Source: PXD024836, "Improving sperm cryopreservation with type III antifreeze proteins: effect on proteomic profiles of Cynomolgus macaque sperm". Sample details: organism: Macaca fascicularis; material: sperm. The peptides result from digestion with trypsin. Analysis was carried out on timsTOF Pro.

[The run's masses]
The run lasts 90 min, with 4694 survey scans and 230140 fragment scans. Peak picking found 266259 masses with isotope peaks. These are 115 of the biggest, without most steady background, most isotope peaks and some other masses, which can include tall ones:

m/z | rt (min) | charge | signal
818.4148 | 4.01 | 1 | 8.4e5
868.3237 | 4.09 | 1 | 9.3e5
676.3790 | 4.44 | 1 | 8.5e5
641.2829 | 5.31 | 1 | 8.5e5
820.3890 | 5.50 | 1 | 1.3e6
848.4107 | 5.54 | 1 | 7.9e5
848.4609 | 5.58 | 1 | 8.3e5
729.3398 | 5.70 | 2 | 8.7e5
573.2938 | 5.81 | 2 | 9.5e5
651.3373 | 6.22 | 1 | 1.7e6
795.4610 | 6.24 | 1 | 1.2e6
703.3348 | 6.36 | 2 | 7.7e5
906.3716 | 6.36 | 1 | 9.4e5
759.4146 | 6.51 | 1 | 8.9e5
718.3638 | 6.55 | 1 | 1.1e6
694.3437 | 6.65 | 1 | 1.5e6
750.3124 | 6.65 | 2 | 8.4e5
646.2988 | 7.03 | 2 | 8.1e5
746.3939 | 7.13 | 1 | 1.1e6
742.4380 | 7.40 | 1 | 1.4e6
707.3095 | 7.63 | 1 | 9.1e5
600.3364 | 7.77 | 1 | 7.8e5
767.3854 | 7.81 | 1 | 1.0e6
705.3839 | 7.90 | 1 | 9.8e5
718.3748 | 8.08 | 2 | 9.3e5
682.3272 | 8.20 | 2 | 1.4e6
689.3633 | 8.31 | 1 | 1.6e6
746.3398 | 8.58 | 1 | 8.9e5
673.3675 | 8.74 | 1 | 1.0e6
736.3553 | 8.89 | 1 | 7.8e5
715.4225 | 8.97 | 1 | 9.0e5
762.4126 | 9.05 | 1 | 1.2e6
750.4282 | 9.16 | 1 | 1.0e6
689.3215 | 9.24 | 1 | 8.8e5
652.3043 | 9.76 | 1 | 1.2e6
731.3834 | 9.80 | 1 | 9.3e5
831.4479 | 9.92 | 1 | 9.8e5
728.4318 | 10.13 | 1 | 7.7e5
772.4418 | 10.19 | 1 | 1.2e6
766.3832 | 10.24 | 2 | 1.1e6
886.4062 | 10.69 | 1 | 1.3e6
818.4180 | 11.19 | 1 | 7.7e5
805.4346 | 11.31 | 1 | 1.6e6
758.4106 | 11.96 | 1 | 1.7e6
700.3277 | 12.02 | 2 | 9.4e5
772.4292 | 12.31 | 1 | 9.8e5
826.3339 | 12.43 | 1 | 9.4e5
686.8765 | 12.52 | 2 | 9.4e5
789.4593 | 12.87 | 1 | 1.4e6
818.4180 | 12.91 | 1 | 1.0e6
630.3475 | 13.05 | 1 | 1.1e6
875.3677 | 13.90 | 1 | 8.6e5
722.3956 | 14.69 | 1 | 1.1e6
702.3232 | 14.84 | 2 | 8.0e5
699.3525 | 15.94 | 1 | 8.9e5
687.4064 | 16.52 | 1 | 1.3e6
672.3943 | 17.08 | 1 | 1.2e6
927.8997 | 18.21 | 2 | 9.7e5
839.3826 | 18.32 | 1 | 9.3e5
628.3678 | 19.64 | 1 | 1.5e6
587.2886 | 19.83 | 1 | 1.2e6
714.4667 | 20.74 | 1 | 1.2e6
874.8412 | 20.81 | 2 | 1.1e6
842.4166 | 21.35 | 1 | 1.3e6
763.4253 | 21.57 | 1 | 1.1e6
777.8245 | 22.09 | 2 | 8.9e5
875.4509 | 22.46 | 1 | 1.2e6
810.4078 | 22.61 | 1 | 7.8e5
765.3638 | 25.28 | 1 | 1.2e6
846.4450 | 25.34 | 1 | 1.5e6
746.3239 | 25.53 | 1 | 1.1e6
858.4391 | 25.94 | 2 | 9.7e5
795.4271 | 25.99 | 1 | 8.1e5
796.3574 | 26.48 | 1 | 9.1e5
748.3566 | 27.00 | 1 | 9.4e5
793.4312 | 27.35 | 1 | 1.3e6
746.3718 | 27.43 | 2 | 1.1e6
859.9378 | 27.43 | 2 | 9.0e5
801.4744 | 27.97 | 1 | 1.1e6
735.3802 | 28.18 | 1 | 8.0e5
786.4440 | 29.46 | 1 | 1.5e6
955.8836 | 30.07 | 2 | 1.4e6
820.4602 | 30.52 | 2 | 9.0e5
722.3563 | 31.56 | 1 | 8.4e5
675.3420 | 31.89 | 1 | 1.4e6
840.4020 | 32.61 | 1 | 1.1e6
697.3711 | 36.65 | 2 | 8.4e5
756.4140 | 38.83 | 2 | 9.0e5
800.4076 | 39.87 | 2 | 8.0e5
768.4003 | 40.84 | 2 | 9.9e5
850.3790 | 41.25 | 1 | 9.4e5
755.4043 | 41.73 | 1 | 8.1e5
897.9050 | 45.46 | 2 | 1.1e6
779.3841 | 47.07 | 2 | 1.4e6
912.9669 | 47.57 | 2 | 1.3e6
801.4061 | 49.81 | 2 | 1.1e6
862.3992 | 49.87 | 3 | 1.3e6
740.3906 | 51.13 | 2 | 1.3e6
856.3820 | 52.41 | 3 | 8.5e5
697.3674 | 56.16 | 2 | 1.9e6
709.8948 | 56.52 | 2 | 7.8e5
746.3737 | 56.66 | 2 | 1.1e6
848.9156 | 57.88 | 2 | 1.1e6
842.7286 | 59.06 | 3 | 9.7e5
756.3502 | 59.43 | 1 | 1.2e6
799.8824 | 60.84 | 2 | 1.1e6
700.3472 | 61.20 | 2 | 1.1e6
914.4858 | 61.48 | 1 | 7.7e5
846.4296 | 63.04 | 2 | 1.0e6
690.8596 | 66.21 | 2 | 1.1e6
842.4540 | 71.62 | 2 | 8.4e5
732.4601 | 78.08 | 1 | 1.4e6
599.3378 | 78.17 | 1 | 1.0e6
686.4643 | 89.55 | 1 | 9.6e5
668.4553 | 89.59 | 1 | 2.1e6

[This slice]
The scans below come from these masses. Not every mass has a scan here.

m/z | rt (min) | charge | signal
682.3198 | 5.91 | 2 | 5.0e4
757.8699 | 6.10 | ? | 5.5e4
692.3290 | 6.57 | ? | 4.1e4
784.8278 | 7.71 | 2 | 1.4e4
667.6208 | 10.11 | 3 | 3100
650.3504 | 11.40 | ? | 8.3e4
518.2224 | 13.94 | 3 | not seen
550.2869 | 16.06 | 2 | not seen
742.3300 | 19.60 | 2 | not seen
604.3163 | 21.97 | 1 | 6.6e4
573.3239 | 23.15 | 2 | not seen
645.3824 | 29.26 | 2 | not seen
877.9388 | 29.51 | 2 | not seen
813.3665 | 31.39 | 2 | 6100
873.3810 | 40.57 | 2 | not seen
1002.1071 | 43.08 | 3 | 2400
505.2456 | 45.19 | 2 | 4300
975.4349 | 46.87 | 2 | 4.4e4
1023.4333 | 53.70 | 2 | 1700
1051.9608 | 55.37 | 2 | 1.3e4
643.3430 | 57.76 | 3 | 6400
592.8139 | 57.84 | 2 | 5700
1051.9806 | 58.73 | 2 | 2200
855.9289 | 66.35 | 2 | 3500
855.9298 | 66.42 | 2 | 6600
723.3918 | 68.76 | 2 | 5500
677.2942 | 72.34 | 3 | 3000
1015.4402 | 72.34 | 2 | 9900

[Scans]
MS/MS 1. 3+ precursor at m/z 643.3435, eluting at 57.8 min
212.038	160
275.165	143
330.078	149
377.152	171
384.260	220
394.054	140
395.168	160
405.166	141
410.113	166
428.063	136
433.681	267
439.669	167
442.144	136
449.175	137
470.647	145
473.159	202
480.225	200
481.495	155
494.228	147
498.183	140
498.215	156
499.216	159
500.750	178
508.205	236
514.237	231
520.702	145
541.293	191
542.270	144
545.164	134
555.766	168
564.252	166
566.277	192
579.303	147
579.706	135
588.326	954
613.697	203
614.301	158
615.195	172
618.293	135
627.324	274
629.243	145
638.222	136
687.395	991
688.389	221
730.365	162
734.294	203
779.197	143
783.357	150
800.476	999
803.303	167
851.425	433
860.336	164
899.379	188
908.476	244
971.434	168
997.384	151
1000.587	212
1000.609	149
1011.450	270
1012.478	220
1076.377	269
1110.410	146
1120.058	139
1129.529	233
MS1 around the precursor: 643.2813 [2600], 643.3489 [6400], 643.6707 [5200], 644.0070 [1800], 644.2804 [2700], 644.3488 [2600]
Peak annotations: y2 at 275.17, internal HQFT at 514.24, b9-H2O++ at 555.77, y5 at 588.33, y6 at 687.40, y7 at 800.48, y14++ at 851.43, y9 at 1000.59, b8-H2O at 1011.45
Putative peptide: LLC[Carbamidomethyl]EHQFTVIVAELQK [90%]

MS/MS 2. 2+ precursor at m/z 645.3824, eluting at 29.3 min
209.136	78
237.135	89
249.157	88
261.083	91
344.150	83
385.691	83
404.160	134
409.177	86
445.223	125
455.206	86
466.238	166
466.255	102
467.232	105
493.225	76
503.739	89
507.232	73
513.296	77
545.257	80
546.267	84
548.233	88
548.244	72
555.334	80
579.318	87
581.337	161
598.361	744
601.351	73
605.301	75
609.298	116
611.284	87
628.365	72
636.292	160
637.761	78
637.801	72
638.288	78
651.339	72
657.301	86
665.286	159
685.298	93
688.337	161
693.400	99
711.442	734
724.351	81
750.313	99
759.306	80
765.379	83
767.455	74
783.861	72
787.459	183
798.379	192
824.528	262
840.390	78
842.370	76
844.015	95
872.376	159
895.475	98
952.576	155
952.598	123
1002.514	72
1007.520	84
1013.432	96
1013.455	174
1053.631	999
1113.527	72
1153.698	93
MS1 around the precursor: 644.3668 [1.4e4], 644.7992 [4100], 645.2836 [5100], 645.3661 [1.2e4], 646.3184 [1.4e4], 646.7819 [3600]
Peak annotations: a2 at 209.14, b2 at 237.14, b4 at 466.24, b5 at 579.32, y5-NH3 at 581.34, y5 at 598.36, y6 at 711.44, y7 at 824.53, y8 at 952.60, y9 at 1053.63
Putative peptide: HVTQIIPLVNR [99%]

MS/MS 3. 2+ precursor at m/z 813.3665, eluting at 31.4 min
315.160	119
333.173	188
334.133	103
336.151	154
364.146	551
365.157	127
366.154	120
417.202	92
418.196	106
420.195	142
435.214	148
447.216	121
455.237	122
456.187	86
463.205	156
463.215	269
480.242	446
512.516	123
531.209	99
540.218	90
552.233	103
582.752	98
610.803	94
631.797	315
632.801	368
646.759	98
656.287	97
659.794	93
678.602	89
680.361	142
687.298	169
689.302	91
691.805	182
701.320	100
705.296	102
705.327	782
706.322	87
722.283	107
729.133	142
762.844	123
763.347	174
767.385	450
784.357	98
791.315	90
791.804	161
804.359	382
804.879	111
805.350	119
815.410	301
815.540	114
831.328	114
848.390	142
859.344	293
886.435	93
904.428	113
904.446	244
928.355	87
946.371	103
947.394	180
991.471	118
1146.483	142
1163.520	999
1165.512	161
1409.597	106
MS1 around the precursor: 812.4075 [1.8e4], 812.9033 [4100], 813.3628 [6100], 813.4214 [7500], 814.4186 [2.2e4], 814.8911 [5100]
Peak annotations: y3-H2O at 315.16, y3 at 333.17, internal FDA at 334.13, a3 at 336.15, b3 at 364.15, internal IFDA at 447.22, b4 at 463.22, y4 at 480.24, y12++ at 631.80, y6 at 680.36, y13++ at 705.33, b7 at 722.28, y14++ at 762.84, y14++ isotope at 763.35, y7 at 767.39, parent-H2O++ at 804.36, b8 at 859.34, y8-H2O at 886.44, y8 at 904.45, b9 at 946.37, y9 at 991.47, b11 at 1146.48, y11 at 1163.52
Putative peptide: TDFVGDSHSSIFDAK [99%]

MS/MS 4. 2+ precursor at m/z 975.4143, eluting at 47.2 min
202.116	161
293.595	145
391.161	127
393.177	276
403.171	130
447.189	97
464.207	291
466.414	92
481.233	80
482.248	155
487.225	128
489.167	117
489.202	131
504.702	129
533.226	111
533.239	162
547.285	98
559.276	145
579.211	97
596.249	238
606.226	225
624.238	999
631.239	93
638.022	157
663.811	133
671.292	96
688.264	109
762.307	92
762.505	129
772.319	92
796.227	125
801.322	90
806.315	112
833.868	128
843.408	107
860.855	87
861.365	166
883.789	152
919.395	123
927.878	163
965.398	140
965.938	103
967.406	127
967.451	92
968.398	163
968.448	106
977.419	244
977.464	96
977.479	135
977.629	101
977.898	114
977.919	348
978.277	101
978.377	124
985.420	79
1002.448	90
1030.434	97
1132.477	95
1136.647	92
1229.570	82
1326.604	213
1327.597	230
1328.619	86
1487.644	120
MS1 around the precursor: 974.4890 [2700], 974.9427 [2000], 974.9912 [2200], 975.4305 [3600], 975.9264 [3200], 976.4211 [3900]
Peak annotations: a2 at 202.12, b3 at 393.18, b4-NH3 at 447.19, b4 at 464.21, b5-H2O at 606.23, b5 at 624.24, y11++ at 663.81, b7-NH3 at 801.32, y14++ at 860.86, b8 at 965.40, y8-H2O at 967.41, y8-NH3 at 968.40, y8 at 985.42, y9 at 1132.48, y10 at 1229.57, y11 at 1326.60, y11 isotope at 1327.60
Putative peptide: TQYAC[Carbamidomethyl]PPFDVTEC[Carbamidomethyl]SFK [90%]

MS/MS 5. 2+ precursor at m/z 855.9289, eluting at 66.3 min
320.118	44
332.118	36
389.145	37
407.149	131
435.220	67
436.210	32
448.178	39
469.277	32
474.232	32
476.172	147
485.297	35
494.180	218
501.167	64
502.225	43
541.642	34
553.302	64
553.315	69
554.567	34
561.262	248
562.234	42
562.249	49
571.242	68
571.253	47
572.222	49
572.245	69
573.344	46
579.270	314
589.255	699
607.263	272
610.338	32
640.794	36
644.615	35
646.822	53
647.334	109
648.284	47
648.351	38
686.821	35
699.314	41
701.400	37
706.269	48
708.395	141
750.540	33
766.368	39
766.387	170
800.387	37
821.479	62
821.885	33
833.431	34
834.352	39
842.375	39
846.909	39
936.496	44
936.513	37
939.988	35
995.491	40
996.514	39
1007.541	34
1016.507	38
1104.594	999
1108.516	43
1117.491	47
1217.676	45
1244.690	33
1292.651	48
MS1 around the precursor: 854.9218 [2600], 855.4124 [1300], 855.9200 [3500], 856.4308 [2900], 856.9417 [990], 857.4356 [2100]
Peak annotations: internal GFD at 320.12, b4-H2O at 389.15, b4 at 407.15, b5-H2O at 476.17, b5 at 494.18, a6 at 579.27, b6-H2O at 589.26, b6 at 607.26, y6 at 708.40, y7 at 821.48, y8 at 936.51, y9 at 1007.54, y10 at 1104.59, y11 at 1217.68
Putative peptide: SGFDSIPADLGVIYTR [75%]; else SGFDSIPADLGVLYTR [15%]

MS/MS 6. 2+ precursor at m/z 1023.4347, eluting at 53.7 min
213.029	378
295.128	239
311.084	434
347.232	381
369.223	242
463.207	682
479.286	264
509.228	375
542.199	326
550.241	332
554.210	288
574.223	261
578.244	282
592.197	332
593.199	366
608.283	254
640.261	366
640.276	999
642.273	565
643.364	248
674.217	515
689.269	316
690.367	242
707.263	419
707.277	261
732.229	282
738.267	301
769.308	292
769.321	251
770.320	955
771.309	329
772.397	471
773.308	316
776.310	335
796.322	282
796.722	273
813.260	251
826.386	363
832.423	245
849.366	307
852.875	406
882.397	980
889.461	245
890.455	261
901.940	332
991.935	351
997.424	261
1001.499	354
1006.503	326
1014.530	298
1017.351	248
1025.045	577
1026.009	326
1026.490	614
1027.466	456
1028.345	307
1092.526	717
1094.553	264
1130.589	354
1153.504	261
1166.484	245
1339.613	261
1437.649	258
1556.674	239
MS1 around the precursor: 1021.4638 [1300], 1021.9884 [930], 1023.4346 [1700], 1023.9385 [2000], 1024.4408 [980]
Peak annotations: y4 at 509.23, b5 at 578.24, y5 at 640.28, b6-H2O at 689.27, b6 at 707.28, y6 at 769.32, b7-H2O at 776.31, y7 at 882.40, y9 at 1092.53, y11 at 1339.61
Putative peptide: IDDFSESC[Carbamidomethyl]PLLEMM[Oxidation]TNK [75%]; else IDDFSESC[Carbamidomethyl]PLLEM[Oxidation]MTNK [10%]

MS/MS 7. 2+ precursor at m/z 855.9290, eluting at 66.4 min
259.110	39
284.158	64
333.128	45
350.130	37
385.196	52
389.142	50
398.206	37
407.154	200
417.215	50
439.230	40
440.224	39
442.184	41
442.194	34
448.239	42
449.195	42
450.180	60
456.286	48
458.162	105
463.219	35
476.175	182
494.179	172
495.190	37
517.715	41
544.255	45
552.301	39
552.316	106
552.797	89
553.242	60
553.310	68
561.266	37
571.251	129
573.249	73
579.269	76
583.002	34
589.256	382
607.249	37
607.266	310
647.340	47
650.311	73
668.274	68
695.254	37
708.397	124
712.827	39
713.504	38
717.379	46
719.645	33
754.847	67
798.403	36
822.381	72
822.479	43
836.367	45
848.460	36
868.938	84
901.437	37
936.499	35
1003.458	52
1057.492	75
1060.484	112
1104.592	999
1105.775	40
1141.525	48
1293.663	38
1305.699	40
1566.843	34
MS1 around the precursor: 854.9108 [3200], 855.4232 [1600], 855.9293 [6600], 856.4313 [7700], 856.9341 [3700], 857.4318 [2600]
Peak annotations: internal FDS at 350.13, b4-H2O at 389.14, b4 at 407.15, y3 at 439.23, b5-H2O at 476.18, b5 at 494.18, y4 at 552.32, y10++ at 552.80, a6 at 579.27, b6-H2O at 589.26, b6 at 607.27, y6 at 708.40, y8 at 936.50, b10 at 1003.46, b11 at 1060.48, y10 at 1104.59, b12-H2O at 1141.53, y14 at 1566.84
Putative peptide: SGFDSIPADLGVIYTR [80%]; else SGFDSIPADLGVLYTR [15%]

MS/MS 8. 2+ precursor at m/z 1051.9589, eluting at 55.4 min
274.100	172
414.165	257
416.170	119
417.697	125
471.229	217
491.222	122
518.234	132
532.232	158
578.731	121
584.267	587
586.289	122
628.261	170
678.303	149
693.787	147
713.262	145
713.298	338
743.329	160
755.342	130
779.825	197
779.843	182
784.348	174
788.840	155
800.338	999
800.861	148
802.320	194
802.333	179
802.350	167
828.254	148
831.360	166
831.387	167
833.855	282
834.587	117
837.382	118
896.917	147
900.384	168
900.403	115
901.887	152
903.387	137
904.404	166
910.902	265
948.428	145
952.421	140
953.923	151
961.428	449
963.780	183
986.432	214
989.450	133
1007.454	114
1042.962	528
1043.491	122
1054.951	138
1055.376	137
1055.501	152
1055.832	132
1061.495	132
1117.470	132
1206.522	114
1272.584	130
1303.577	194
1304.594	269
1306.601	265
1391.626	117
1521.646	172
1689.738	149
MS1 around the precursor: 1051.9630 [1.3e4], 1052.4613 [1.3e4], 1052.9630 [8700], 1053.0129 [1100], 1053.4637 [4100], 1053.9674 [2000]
Peak annotations: internal SEG at 274.10, y3 at 414.17, b4 at 471.23, y5 at 584.27, y6 at 713.30, b15-H2O++ at 779.84, b15++ at 788.84, y7 at 800.34, b17-H2O++ at 901.89, b17++ at 910.90, b18-H2O++ at 952.42, b18++ at 961.43, y9 at 986.43, parent-H2O++ at 1042.96, b10 at 1117.47, b12 at 1303.58, b16 at 1689.74
Putative peptide: GQERPDDFTASVSEGIMTY [60%]

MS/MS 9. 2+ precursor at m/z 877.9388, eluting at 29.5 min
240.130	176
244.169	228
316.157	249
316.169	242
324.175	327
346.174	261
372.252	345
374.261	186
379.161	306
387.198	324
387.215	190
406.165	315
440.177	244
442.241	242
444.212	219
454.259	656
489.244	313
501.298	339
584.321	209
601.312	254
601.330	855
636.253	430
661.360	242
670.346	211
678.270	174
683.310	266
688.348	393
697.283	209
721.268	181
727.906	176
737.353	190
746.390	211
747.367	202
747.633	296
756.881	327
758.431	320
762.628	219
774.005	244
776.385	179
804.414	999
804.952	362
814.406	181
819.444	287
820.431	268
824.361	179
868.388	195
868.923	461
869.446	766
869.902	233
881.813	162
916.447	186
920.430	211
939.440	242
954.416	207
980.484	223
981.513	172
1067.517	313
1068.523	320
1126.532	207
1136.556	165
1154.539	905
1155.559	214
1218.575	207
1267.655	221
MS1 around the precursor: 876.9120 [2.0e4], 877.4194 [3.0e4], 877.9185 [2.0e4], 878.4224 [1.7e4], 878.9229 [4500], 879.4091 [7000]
Peak annotations: internal PAA at 240.13, y2 at 244.17, b3 at 316.17, y3 at 372.25, internal YSQ at 379.16, b4 at 387.20, y4 at 501.30, b6 at 601.33, b7-H2O at 670.35, b14-H2O++ at 747.37, y15++ at 804.41, parent-NH3++ at 869.45, b9-H2O at 920.43, y8 at 980.48, y9 at 1067.52, y9 isotope at 1068.52, y10-H2O at 1136.56, y10 at 1154.54, y11 at 1267.66
Putative peptide: FPAATLSSYSQTEKPK [99%]

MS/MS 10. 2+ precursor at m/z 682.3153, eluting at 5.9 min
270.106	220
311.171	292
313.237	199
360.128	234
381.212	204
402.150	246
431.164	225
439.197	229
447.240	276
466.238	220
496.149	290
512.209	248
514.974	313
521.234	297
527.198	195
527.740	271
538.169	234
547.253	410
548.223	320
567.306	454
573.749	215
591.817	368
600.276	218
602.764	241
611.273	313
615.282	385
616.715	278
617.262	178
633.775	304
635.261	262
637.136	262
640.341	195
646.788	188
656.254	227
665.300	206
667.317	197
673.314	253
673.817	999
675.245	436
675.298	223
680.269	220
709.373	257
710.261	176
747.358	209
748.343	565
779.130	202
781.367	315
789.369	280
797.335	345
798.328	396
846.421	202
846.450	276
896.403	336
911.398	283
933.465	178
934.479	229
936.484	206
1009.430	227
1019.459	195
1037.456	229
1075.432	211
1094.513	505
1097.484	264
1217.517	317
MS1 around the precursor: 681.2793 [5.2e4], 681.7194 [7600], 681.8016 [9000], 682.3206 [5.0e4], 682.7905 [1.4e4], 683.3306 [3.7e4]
Peak annotations: y6-NH3++ at 311.17, y3 at 381.21, b4 at 431.16, b11++ at 527.74, y10++ at 547.25, y5 at 567.31, b12-H2O++ at 600.28, y11-NH3++ at 602.76, y11++ at 611.27, parent-H2O++ at 673.31, parent-NH3++ at 673.82, y7 at 709.37, b8 at 797.34, y8 at 846.45, b9 at 896.40, y9 at 933.47, b11-NH3 at 1037.46, b12 at 1217.52
Putative peptide: AAQC[Carbamidomethyl]SHAAVSAYK [99%]

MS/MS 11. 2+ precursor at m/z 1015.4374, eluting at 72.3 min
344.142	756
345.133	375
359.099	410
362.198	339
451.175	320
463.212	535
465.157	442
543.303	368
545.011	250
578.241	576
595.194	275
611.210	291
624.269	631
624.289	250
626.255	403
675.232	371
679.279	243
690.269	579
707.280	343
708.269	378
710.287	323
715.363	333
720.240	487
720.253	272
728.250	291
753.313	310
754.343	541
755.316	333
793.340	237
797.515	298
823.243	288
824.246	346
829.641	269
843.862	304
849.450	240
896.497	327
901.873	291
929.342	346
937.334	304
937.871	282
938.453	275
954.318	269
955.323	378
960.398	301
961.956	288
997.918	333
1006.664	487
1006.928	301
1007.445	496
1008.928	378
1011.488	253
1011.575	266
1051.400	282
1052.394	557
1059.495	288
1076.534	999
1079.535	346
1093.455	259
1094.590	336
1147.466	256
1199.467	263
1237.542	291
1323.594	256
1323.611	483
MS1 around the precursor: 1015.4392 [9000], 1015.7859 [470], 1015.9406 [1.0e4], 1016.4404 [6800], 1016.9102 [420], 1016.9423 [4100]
Peak annotations: b3 at 344.14, y3 at 362.20, b5 at 578.24, y5 at 624.29, b6 at 707.28, y6 at 753.31, y14++ at 843.86, parent-NH3++ at 1006.93, b9 at 1051.40, y9-NH3 at 1059.50, y9 at 1076.53, y11 at 1323.61
Putative peptide: IDDFSESC[Carbamidomethyl]PLLEMMTNK [99%]

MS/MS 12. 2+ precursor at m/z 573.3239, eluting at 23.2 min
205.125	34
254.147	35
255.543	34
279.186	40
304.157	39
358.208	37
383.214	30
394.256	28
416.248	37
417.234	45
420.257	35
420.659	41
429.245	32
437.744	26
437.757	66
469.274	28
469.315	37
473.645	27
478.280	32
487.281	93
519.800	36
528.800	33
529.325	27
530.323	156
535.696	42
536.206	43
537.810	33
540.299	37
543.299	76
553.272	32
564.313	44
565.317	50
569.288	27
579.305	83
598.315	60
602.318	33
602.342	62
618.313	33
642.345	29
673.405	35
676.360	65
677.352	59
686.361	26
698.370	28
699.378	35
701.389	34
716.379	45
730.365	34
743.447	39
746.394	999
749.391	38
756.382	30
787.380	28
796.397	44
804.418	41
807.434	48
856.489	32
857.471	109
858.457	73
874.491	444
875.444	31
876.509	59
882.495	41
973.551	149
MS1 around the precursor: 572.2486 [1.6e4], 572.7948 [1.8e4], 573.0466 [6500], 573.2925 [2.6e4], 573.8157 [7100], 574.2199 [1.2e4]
Peak annotations: b3-H2O at 254.15, y2 at 304.16, internal TVKS at 416.25, y3 at 417.23, y7++ at 437.74, b5-H2O at 469.27, y8-H2O++ at 478.28, b5 at 487.28, y9-H2O++ at 528.80, y4 at 530.32, y9++ at 537.81, parent-H2O++ at 564.31, b6-H2O at 598.32, y5-NH3 at 642.35, y6 at 746.39, y7-H2O at 856.49, y7-NH3 at 857.47, y7 at 874.49, y8 at 973.55
Putative peptide: ATVKSELIER [99%]

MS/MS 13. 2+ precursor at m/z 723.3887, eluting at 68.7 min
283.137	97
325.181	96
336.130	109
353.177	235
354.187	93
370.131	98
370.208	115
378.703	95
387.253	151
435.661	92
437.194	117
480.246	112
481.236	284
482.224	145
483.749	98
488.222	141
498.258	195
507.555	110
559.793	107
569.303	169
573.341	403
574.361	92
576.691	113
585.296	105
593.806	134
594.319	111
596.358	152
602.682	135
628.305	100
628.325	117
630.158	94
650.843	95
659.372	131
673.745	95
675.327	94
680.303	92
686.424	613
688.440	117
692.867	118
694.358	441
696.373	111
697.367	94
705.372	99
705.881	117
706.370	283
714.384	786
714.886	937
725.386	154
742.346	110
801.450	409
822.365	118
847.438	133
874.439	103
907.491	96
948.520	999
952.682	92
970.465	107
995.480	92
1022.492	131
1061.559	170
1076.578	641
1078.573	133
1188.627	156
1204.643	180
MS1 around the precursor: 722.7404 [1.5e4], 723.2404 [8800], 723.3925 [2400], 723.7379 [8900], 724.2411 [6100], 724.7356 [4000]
Peak annotations: b3-NH3 at 353.18, b3 at 370.21, b4-H2O at 480.25, b4-NH3 at 481.24, b4 at 498.26, y4 at 573.34, y9-H2O++ at 593.81, y9-NH3++ at 594.32, b5-NH3 at 628.31, y10-NH3++ at 650.84, y10++ at 659.37, y5 at 686.42, parent-H2O++ at 714.38, parent-NH3++ at 714.89, b6-H2O at 742.35, y6 at 801.45, y7 at 948.52, y8 at 1076.58, y9 at 1204.64
Putative peptide: QLQQFDLWVLR [99%]

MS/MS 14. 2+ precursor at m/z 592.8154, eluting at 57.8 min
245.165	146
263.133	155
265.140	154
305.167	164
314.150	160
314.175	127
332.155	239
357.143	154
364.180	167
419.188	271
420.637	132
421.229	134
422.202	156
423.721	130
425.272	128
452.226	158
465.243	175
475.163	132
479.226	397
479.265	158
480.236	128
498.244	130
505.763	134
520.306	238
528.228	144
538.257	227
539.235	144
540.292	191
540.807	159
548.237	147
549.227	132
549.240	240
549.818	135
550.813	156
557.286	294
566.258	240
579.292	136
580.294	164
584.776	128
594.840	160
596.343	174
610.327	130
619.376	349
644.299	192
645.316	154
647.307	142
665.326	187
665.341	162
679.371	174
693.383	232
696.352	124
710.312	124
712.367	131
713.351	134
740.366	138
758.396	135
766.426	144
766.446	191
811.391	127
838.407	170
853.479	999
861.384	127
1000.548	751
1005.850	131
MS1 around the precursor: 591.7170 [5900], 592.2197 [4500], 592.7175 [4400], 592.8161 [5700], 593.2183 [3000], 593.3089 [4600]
Peak annotations: b3-H2O at 314.15, b3 at 332.16, b4 at 419.19, internal PFSF at 479.23, y4 at 520.31, y9-H2O++ at 540.29, b5 at 566.26, y5 at 619.38, b6-H2O at 647.31, b6 at 665.33, y6 at 766.45, y7 at 853.48, y8 at 1000.55
Putative peptide: SPFSFVYLPK [99%]

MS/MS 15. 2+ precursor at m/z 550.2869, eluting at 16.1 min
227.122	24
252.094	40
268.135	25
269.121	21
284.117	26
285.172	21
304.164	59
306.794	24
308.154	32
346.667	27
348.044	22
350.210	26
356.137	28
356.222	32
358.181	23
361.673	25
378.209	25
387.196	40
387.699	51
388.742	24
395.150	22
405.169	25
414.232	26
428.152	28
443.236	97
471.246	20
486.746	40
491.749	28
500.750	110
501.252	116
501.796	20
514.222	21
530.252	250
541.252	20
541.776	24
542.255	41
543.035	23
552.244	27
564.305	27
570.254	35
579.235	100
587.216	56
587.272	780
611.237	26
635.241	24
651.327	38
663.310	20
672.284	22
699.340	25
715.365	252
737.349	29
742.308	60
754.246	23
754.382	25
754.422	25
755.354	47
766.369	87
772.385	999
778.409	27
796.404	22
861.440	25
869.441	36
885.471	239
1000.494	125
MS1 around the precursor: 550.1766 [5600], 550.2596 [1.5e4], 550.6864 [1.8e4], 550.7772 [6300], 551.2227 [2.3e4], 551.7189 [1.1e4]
Peak annotations: internal IGKG at 356.22, y6++ at 358.18, internal DIGK at 414.23, y8++ at 443.24, y9-H2O++ at 491.75, y9++ at 500.75, y9++ isotope at 501.25, y4 at 530.25, parent-NH3++ at 541.78, y5 at 587.27, y6 at 715.37, y7-H2O at 754.38, y7-NH3 at 755.35, y7 at 772.39, b8-H2O at 778.41, b8 at 796.40, y8 at 885.47, y9 at 1000.49
Putative peptide: VDIGKGPEER [99%]

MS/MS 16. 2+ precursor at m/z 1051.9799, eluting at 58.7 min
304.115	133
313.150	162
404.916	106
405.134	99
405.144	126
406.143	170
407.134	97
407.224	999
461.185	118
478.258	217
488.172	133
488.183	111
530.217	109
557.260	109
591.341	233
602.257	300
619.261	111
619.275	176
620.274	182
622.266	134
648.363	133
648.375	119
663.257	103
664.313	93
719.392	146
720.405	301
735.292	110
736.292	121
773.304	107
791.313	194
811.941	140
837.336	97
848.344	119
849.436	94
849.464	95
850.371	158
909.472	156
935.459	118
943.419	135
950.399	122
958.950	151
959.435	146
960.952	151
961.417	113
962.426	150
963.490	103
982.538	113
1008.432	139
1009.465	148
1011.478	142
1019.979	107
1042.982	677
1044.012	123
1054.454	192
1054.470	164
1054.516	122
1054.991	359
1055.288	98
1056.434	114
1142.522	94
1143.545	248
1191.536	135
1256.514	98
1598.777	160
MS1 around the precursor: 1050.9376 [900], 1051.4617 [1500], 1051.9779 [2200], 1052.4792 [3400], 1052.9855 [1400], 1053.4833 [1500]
Peak annotations: b4 at 405.14, y3 at 407.22, y4 at 478.26, b5-H2O at 488.18, y5 at 591.34, b6 at 619.28, y6 at 648.38, y7 at 719.39, b8-H2O at 773.30, b8 at 791.31, b9 at 848.34, b10-H2O at 943.42, y18++ at 958.95, b10 at 961.42, parent-CH4SO++ at 1019.98, parent-H2O++ at 1042.98, y10 at 1142.52
Putative peptide: ADAM[Oxidation]TLDGGLMYEAGLAPYK [99%]

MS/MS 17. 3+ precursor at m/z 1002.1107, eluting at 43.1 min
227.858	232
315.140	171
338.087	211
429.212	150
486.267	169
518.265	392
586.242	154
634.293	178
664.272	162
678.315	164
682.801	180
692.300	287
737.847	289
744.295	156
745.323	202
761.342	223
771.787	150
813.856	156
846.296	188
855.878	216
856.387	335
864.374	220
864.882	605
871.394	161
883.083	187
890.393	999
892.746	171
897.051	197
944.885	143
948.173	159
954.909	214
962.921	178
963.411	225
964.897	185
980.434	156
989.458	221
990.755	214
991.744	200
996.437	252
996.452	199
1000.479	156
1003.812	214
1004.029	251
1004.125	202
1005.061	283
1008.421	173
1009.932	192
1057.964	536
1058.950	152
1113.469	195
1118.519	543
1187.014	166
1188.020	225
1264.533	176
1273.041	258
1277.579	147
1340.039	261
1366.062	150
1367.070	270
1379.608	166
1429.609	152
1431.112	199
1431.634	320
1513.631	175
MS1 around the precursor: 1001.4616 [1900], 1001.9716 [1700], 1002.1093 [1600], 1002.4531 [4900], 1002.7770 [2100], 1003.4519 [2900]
Peak annotations: y4 at 518.27, b12-H2O++ at 682.80, y6 at 761.34, b14++ at 813.86, b15-NH3++ at 855.88, b15-NH3++ isotope at 856.39, b15++ at 864.37, y7 at 890.39, y8 at 989.46, parent-NH3+++ at 996.44, b17++ at 1008.42, b18++ at 1057.96, b19-H2O++ at 1113.47, b11-NH3 at 1264.53, y22++ at 1340.04, b24++ at 1429.61, b13 at 1513.63
Putative peptide: ILVENSDHEEDTMLTC[Carbamidomethyl]QVEQDGWQK [65%]

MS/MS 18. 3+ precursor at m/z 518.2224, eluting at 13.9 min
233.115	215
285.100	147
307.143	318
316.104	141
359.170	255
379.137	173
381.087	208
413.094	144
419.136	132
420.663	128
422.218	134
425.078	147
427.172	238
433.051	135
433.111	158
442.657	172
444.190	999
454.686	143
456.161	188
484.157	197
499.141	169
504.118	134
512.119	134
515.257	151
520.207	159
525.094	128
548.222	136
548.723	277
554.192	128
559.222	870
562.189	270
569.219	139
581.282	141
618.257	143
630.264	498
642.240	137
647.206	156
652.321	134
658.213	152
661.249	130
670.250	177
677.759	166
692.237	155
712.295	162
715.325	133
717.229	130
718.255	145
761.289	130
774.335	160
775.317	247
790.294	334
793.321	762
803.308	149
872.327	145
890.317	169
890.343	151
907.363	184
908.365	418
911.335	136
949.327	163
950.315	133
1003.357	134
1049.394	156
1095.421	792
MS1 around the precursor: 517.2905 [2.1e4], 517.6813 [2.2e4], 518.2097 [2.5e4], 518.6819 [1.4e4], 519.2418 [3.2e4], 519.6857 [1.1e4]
Peak annotations: y2 at 307.14, b3 at 359.17, y3-NH3 at 427.17, y3 at 444.19, internal ADHC[Carbamidomethyl] at 484.16, b5 at 515.26, y9++ at 548.22, y4 at 559.22, y5 at 630.26, y11++ at 677.76, y6-H2O at 775.32, y6 at 793.32, y7-NH3 at 890.34, y7 at 907.36, y9 at 1095.42
Putative peptide: VVC[Carbamidomethyl]VGMNYADHC[Carbamidomethyl]K [99%]

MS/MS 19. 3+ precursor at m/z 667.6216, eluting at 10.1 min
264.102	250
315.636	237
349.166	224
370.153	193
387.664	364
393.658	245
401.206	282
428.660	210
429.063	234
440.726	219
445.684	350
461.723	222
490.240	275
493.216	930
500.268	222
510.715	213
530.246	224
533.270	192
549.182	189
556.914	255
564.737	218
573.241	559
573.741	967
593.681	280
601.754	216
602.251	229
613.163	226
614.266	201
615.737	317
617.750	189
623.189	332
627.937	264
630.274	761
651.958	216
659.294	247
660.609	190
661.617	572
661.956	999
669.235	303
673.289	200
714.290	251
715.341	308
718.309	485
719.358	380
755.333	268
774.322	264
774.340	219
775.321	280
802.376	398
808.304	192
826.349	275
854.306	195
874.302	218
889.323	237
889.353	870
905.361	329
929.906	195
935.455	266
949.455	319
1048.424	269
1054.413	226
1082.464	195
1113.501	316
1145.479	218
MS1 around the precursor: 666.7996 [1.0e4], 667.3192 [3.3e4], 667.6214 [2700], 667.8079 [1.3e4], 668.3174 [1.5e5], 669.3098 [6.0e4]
Peak annotations: y5++ at 315.64, y7++ at 387.66, b4 at 490.24, y4 at 493.22, b10++ at 614.27, y5 at 630.27, parent-H2O+++ at 661.62, parent-NH3+++ at 661.96, b6 at 715.34, y7 at 774.34, b7 at 802.38, y8 at 889.35, b16-NH3++ at 905.36, b8 at 949.46
Putative peptide: TTMRPQSFYDGSHSC[Carbamidomethyl]AR [90%]

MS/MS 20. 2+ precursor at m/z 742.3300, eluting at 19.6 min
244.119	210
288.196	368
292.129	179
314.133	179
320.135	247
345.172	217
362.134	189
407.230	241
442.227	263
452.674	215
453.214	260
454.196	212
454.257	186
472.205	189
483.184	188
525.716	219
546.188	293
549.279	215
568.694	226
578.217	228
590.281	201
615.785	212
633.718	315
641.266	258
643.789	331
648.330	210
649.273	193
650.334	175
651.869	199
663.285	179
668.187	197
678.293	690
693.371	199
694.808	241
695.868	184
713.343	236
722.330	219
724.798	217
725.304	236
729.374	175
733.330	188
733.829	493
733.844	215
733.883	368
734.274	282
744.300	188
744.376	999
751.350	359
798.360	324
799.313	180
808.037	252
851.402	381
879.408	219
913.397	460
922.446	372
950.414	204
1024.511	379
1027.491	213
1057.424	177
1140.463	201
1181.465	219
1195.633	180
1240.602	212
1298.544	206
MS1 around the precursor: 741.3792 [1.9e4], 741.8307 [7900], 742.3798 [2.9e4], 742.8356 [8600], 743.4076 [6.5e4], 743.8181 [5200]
Peak annotations: none
Putative peptide: unidentified

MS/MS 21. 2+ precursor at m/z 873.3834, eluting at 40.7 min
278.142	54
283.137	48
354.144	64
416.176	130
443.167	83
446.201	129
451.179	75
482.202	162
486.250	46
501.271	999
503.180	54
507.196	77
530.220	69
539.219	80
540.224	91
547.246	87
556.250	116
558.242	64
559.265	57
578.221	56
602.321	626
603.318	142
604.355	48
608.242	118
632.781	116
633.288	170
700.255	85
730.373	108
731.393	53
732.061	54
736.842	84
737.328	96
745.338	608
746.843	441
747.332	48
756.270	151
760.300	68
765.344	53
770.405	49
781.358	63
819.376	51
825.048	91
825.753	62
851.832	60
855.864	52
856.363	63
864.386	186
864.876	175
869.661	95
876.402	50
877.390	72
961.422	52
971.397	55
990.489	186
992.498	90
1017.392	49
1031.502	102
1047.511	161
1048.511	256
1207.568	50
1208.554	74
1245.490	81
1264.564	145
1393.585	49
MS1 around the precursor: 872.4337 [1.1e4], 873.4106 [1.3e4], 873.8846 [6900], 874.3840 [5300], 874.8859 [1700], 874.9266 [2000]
Peak annotations: internal PQG at 283.14, b3 at 354.14, internal PQGC[Carbamidomethyl] at 443.17, internal GPYQ at 446.20, b4 at 482.20, y4 at 501.27, b5 at 539.22, y5 at 602.32, y11++ at 632.78, y11++ isotope at 633.29, y6 at 730.37, y13++ at 745.34, b7 at 756.27, parent-H2O++ at 864.39, parent-NH3++ at 864.88, y7-NH3 at 876.40, y8 at 990.49, y9 at 1047.51, b11 at 1245.49, y11 at 1264.56
Putative peptide: C[Pyro-carbamidomethyl]LPQGC[Carbamidomethyl]GPYQTPQTR [75%]

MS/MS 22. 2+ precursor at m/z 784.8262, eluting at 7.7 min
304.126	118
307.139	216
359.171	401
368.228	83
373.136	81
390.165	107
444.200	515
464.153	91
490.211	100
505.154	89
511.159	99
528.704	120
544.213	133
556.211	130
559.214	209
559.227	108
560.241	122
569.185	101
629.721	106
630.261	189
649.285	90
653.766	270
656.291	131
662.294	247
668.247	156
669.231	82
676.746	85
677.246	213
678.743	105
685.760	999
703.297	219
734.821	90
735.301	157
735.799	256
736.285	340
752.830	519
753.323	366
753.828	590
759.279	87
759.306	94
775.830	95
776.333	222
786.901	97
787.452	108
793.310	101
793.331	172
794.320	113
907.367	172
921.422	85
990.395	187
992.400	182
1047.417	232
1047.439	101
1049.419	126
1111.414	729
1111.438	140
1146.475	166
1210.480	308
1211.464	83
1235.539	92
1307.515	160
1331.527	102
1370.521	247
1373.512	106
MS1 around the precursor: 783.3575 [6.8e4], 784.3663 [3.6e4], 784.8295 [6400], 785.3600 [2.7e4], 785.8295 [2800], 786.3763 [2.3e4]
Against scan 18, this peptide measures about 15.99 Da heavier. Shared peaks include that scan's b3, y2, y3, y4, y5, y6 and y7. Moved by the same mass, divided by the ion's charge: that scan's y9++ to 556.21, y11++ to 685.76.
Peak annotations: y2 at 307.14, b3 at 359.17, y3 at 444.20, y9++ at 556.21, y4 at 559.23, y5 at 630.26, y11-CH4SO++ at 653.77, b6 at 662.29, y11-H2O++ at 676.75, y11-NH3++ at 677.25, y11++ at 685.76, y12-CH4SO++ at 703.30, y12++ at 735.30, y12++ isotope at 735.80, parent-CH4SO++ at 752.83, b7-NH3 at 759.31, parent-H2O++ at 775.83, b7 at 776.33, y6 at 793.33, y7 at 907.37, y9-CH4SO at 1047.42, y9 at 1111.44, y10 at 1210.48, y11 at 1370.52
Putative peptide: VVC[Carbamidomethyl]VGM[Oxidation]NYADHC[Carbamidomethyl]K [99%]

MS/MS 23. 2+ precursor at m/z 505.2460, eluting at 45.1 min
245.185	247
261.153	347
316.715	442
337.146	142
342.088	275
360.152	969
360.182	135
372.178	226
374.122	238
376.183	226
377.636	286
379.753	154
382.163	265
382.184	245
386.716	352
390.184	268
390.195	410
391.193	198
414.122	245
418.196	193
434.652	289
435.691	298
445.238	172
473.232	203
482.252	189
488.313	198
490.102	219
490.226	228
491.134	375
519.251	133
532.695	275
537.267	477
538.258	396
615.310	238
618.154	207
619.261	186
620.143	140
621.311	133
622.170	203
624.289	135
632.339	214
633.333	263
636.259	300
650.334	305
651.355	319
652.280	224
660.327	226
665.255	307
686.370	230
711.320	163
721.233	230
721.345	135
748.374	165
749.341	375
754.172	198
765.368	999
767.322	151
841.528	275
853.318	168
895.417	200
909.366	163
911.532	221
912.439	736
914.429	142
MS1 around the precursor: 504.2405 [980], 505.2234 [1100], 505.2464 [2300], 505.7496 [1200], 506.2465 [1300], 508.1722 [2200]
Peak annotations: y2 at 261.15, b3 at 360.15, internal FDL at 376.18, y3 at 390.20, a4 at 445.24, b4 at 473.23, y4-H2O at 519.25, y4 at 537.27, y5-H2O at 632.34, a6 at 721.35, b6 at 749.34, y6 at 765.37, y7-NH3 at 895.42, y7 at 912.44
Putative peptide: PFDLFENK [99%]

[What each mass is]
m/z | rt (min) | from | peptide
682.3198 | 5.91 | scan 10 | AAQC[Carbamidomethyl]SHAAVSAYK
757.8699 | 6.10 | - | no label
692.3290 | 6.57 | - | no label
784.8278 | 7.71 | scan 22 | VVC[Carbamidomethyl]VGM[Oxidation]NYADHC[Carbamidomethyl]K
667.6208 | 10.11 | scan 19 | TTMRPQSFYDGSHSC[Carbamidomethyl]AR
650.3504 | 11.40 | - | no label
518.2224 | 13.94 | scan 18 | VVC[Carbamidomethyl]VGMNYADHC[Carbamidomethyl]K
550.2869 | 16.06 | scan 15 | VDIGKGPEER
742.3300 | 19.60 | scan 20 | no label
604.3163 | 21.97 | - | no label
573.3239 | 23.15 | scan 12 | ATVKSELIER
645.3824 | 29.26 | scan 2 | HVTQIIPLVNR
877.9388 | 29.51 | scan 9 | FPAATLSSYSQTEKPK
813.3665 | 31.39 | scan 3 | TDFVGDSHSSIFDAK
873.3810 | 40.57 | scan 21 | C[Pyro-carbamidomethyl]LPQGC[Carbamidomethyl]GPYQTPQTR (uncertain)
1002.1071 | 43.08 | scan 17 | ILVENSDHEEDTMLTC[Carbamidomethyl]QVEQDGWQK (uncertain)
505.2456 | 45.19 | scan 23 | PFDLFENK
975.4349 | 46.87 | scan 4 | TQYAC[Carbamidomethyl]PPFDVTEC[Carbamidomethyl]SFK
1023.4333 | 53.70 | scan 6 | IDDFSESC[Carbamidomethyl]PLLEMM[Oxidation]TNK (site uncertain)
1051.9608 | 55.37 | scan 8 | GQERPDDFTASVSEGIMTY (uncertain)
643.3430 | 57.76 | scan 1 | LLC[Carbamidomethyl]EHQFTVIVAELQK
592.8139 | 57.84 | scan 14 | SPFSFVYLPK
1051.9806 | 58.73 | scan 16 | ADAM[Oxidation]TLDGGLMYEAGLAPYK
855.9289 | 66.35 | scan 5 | SGFDSIPADLGVIYTR (I or L uncertain)
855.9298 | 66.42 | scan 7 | SGFDSIPADLGVIYTR (I or L uncertain)
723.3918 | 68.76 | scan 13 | QLQQFDLWVLR
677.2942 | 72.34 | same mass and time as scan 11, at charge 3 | IDDFSESC[Carbamidomethyl]PLLEMMTNK
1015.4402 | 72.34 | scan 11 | IDDFSESC[Carbamidomethyl]PLLEMMTNK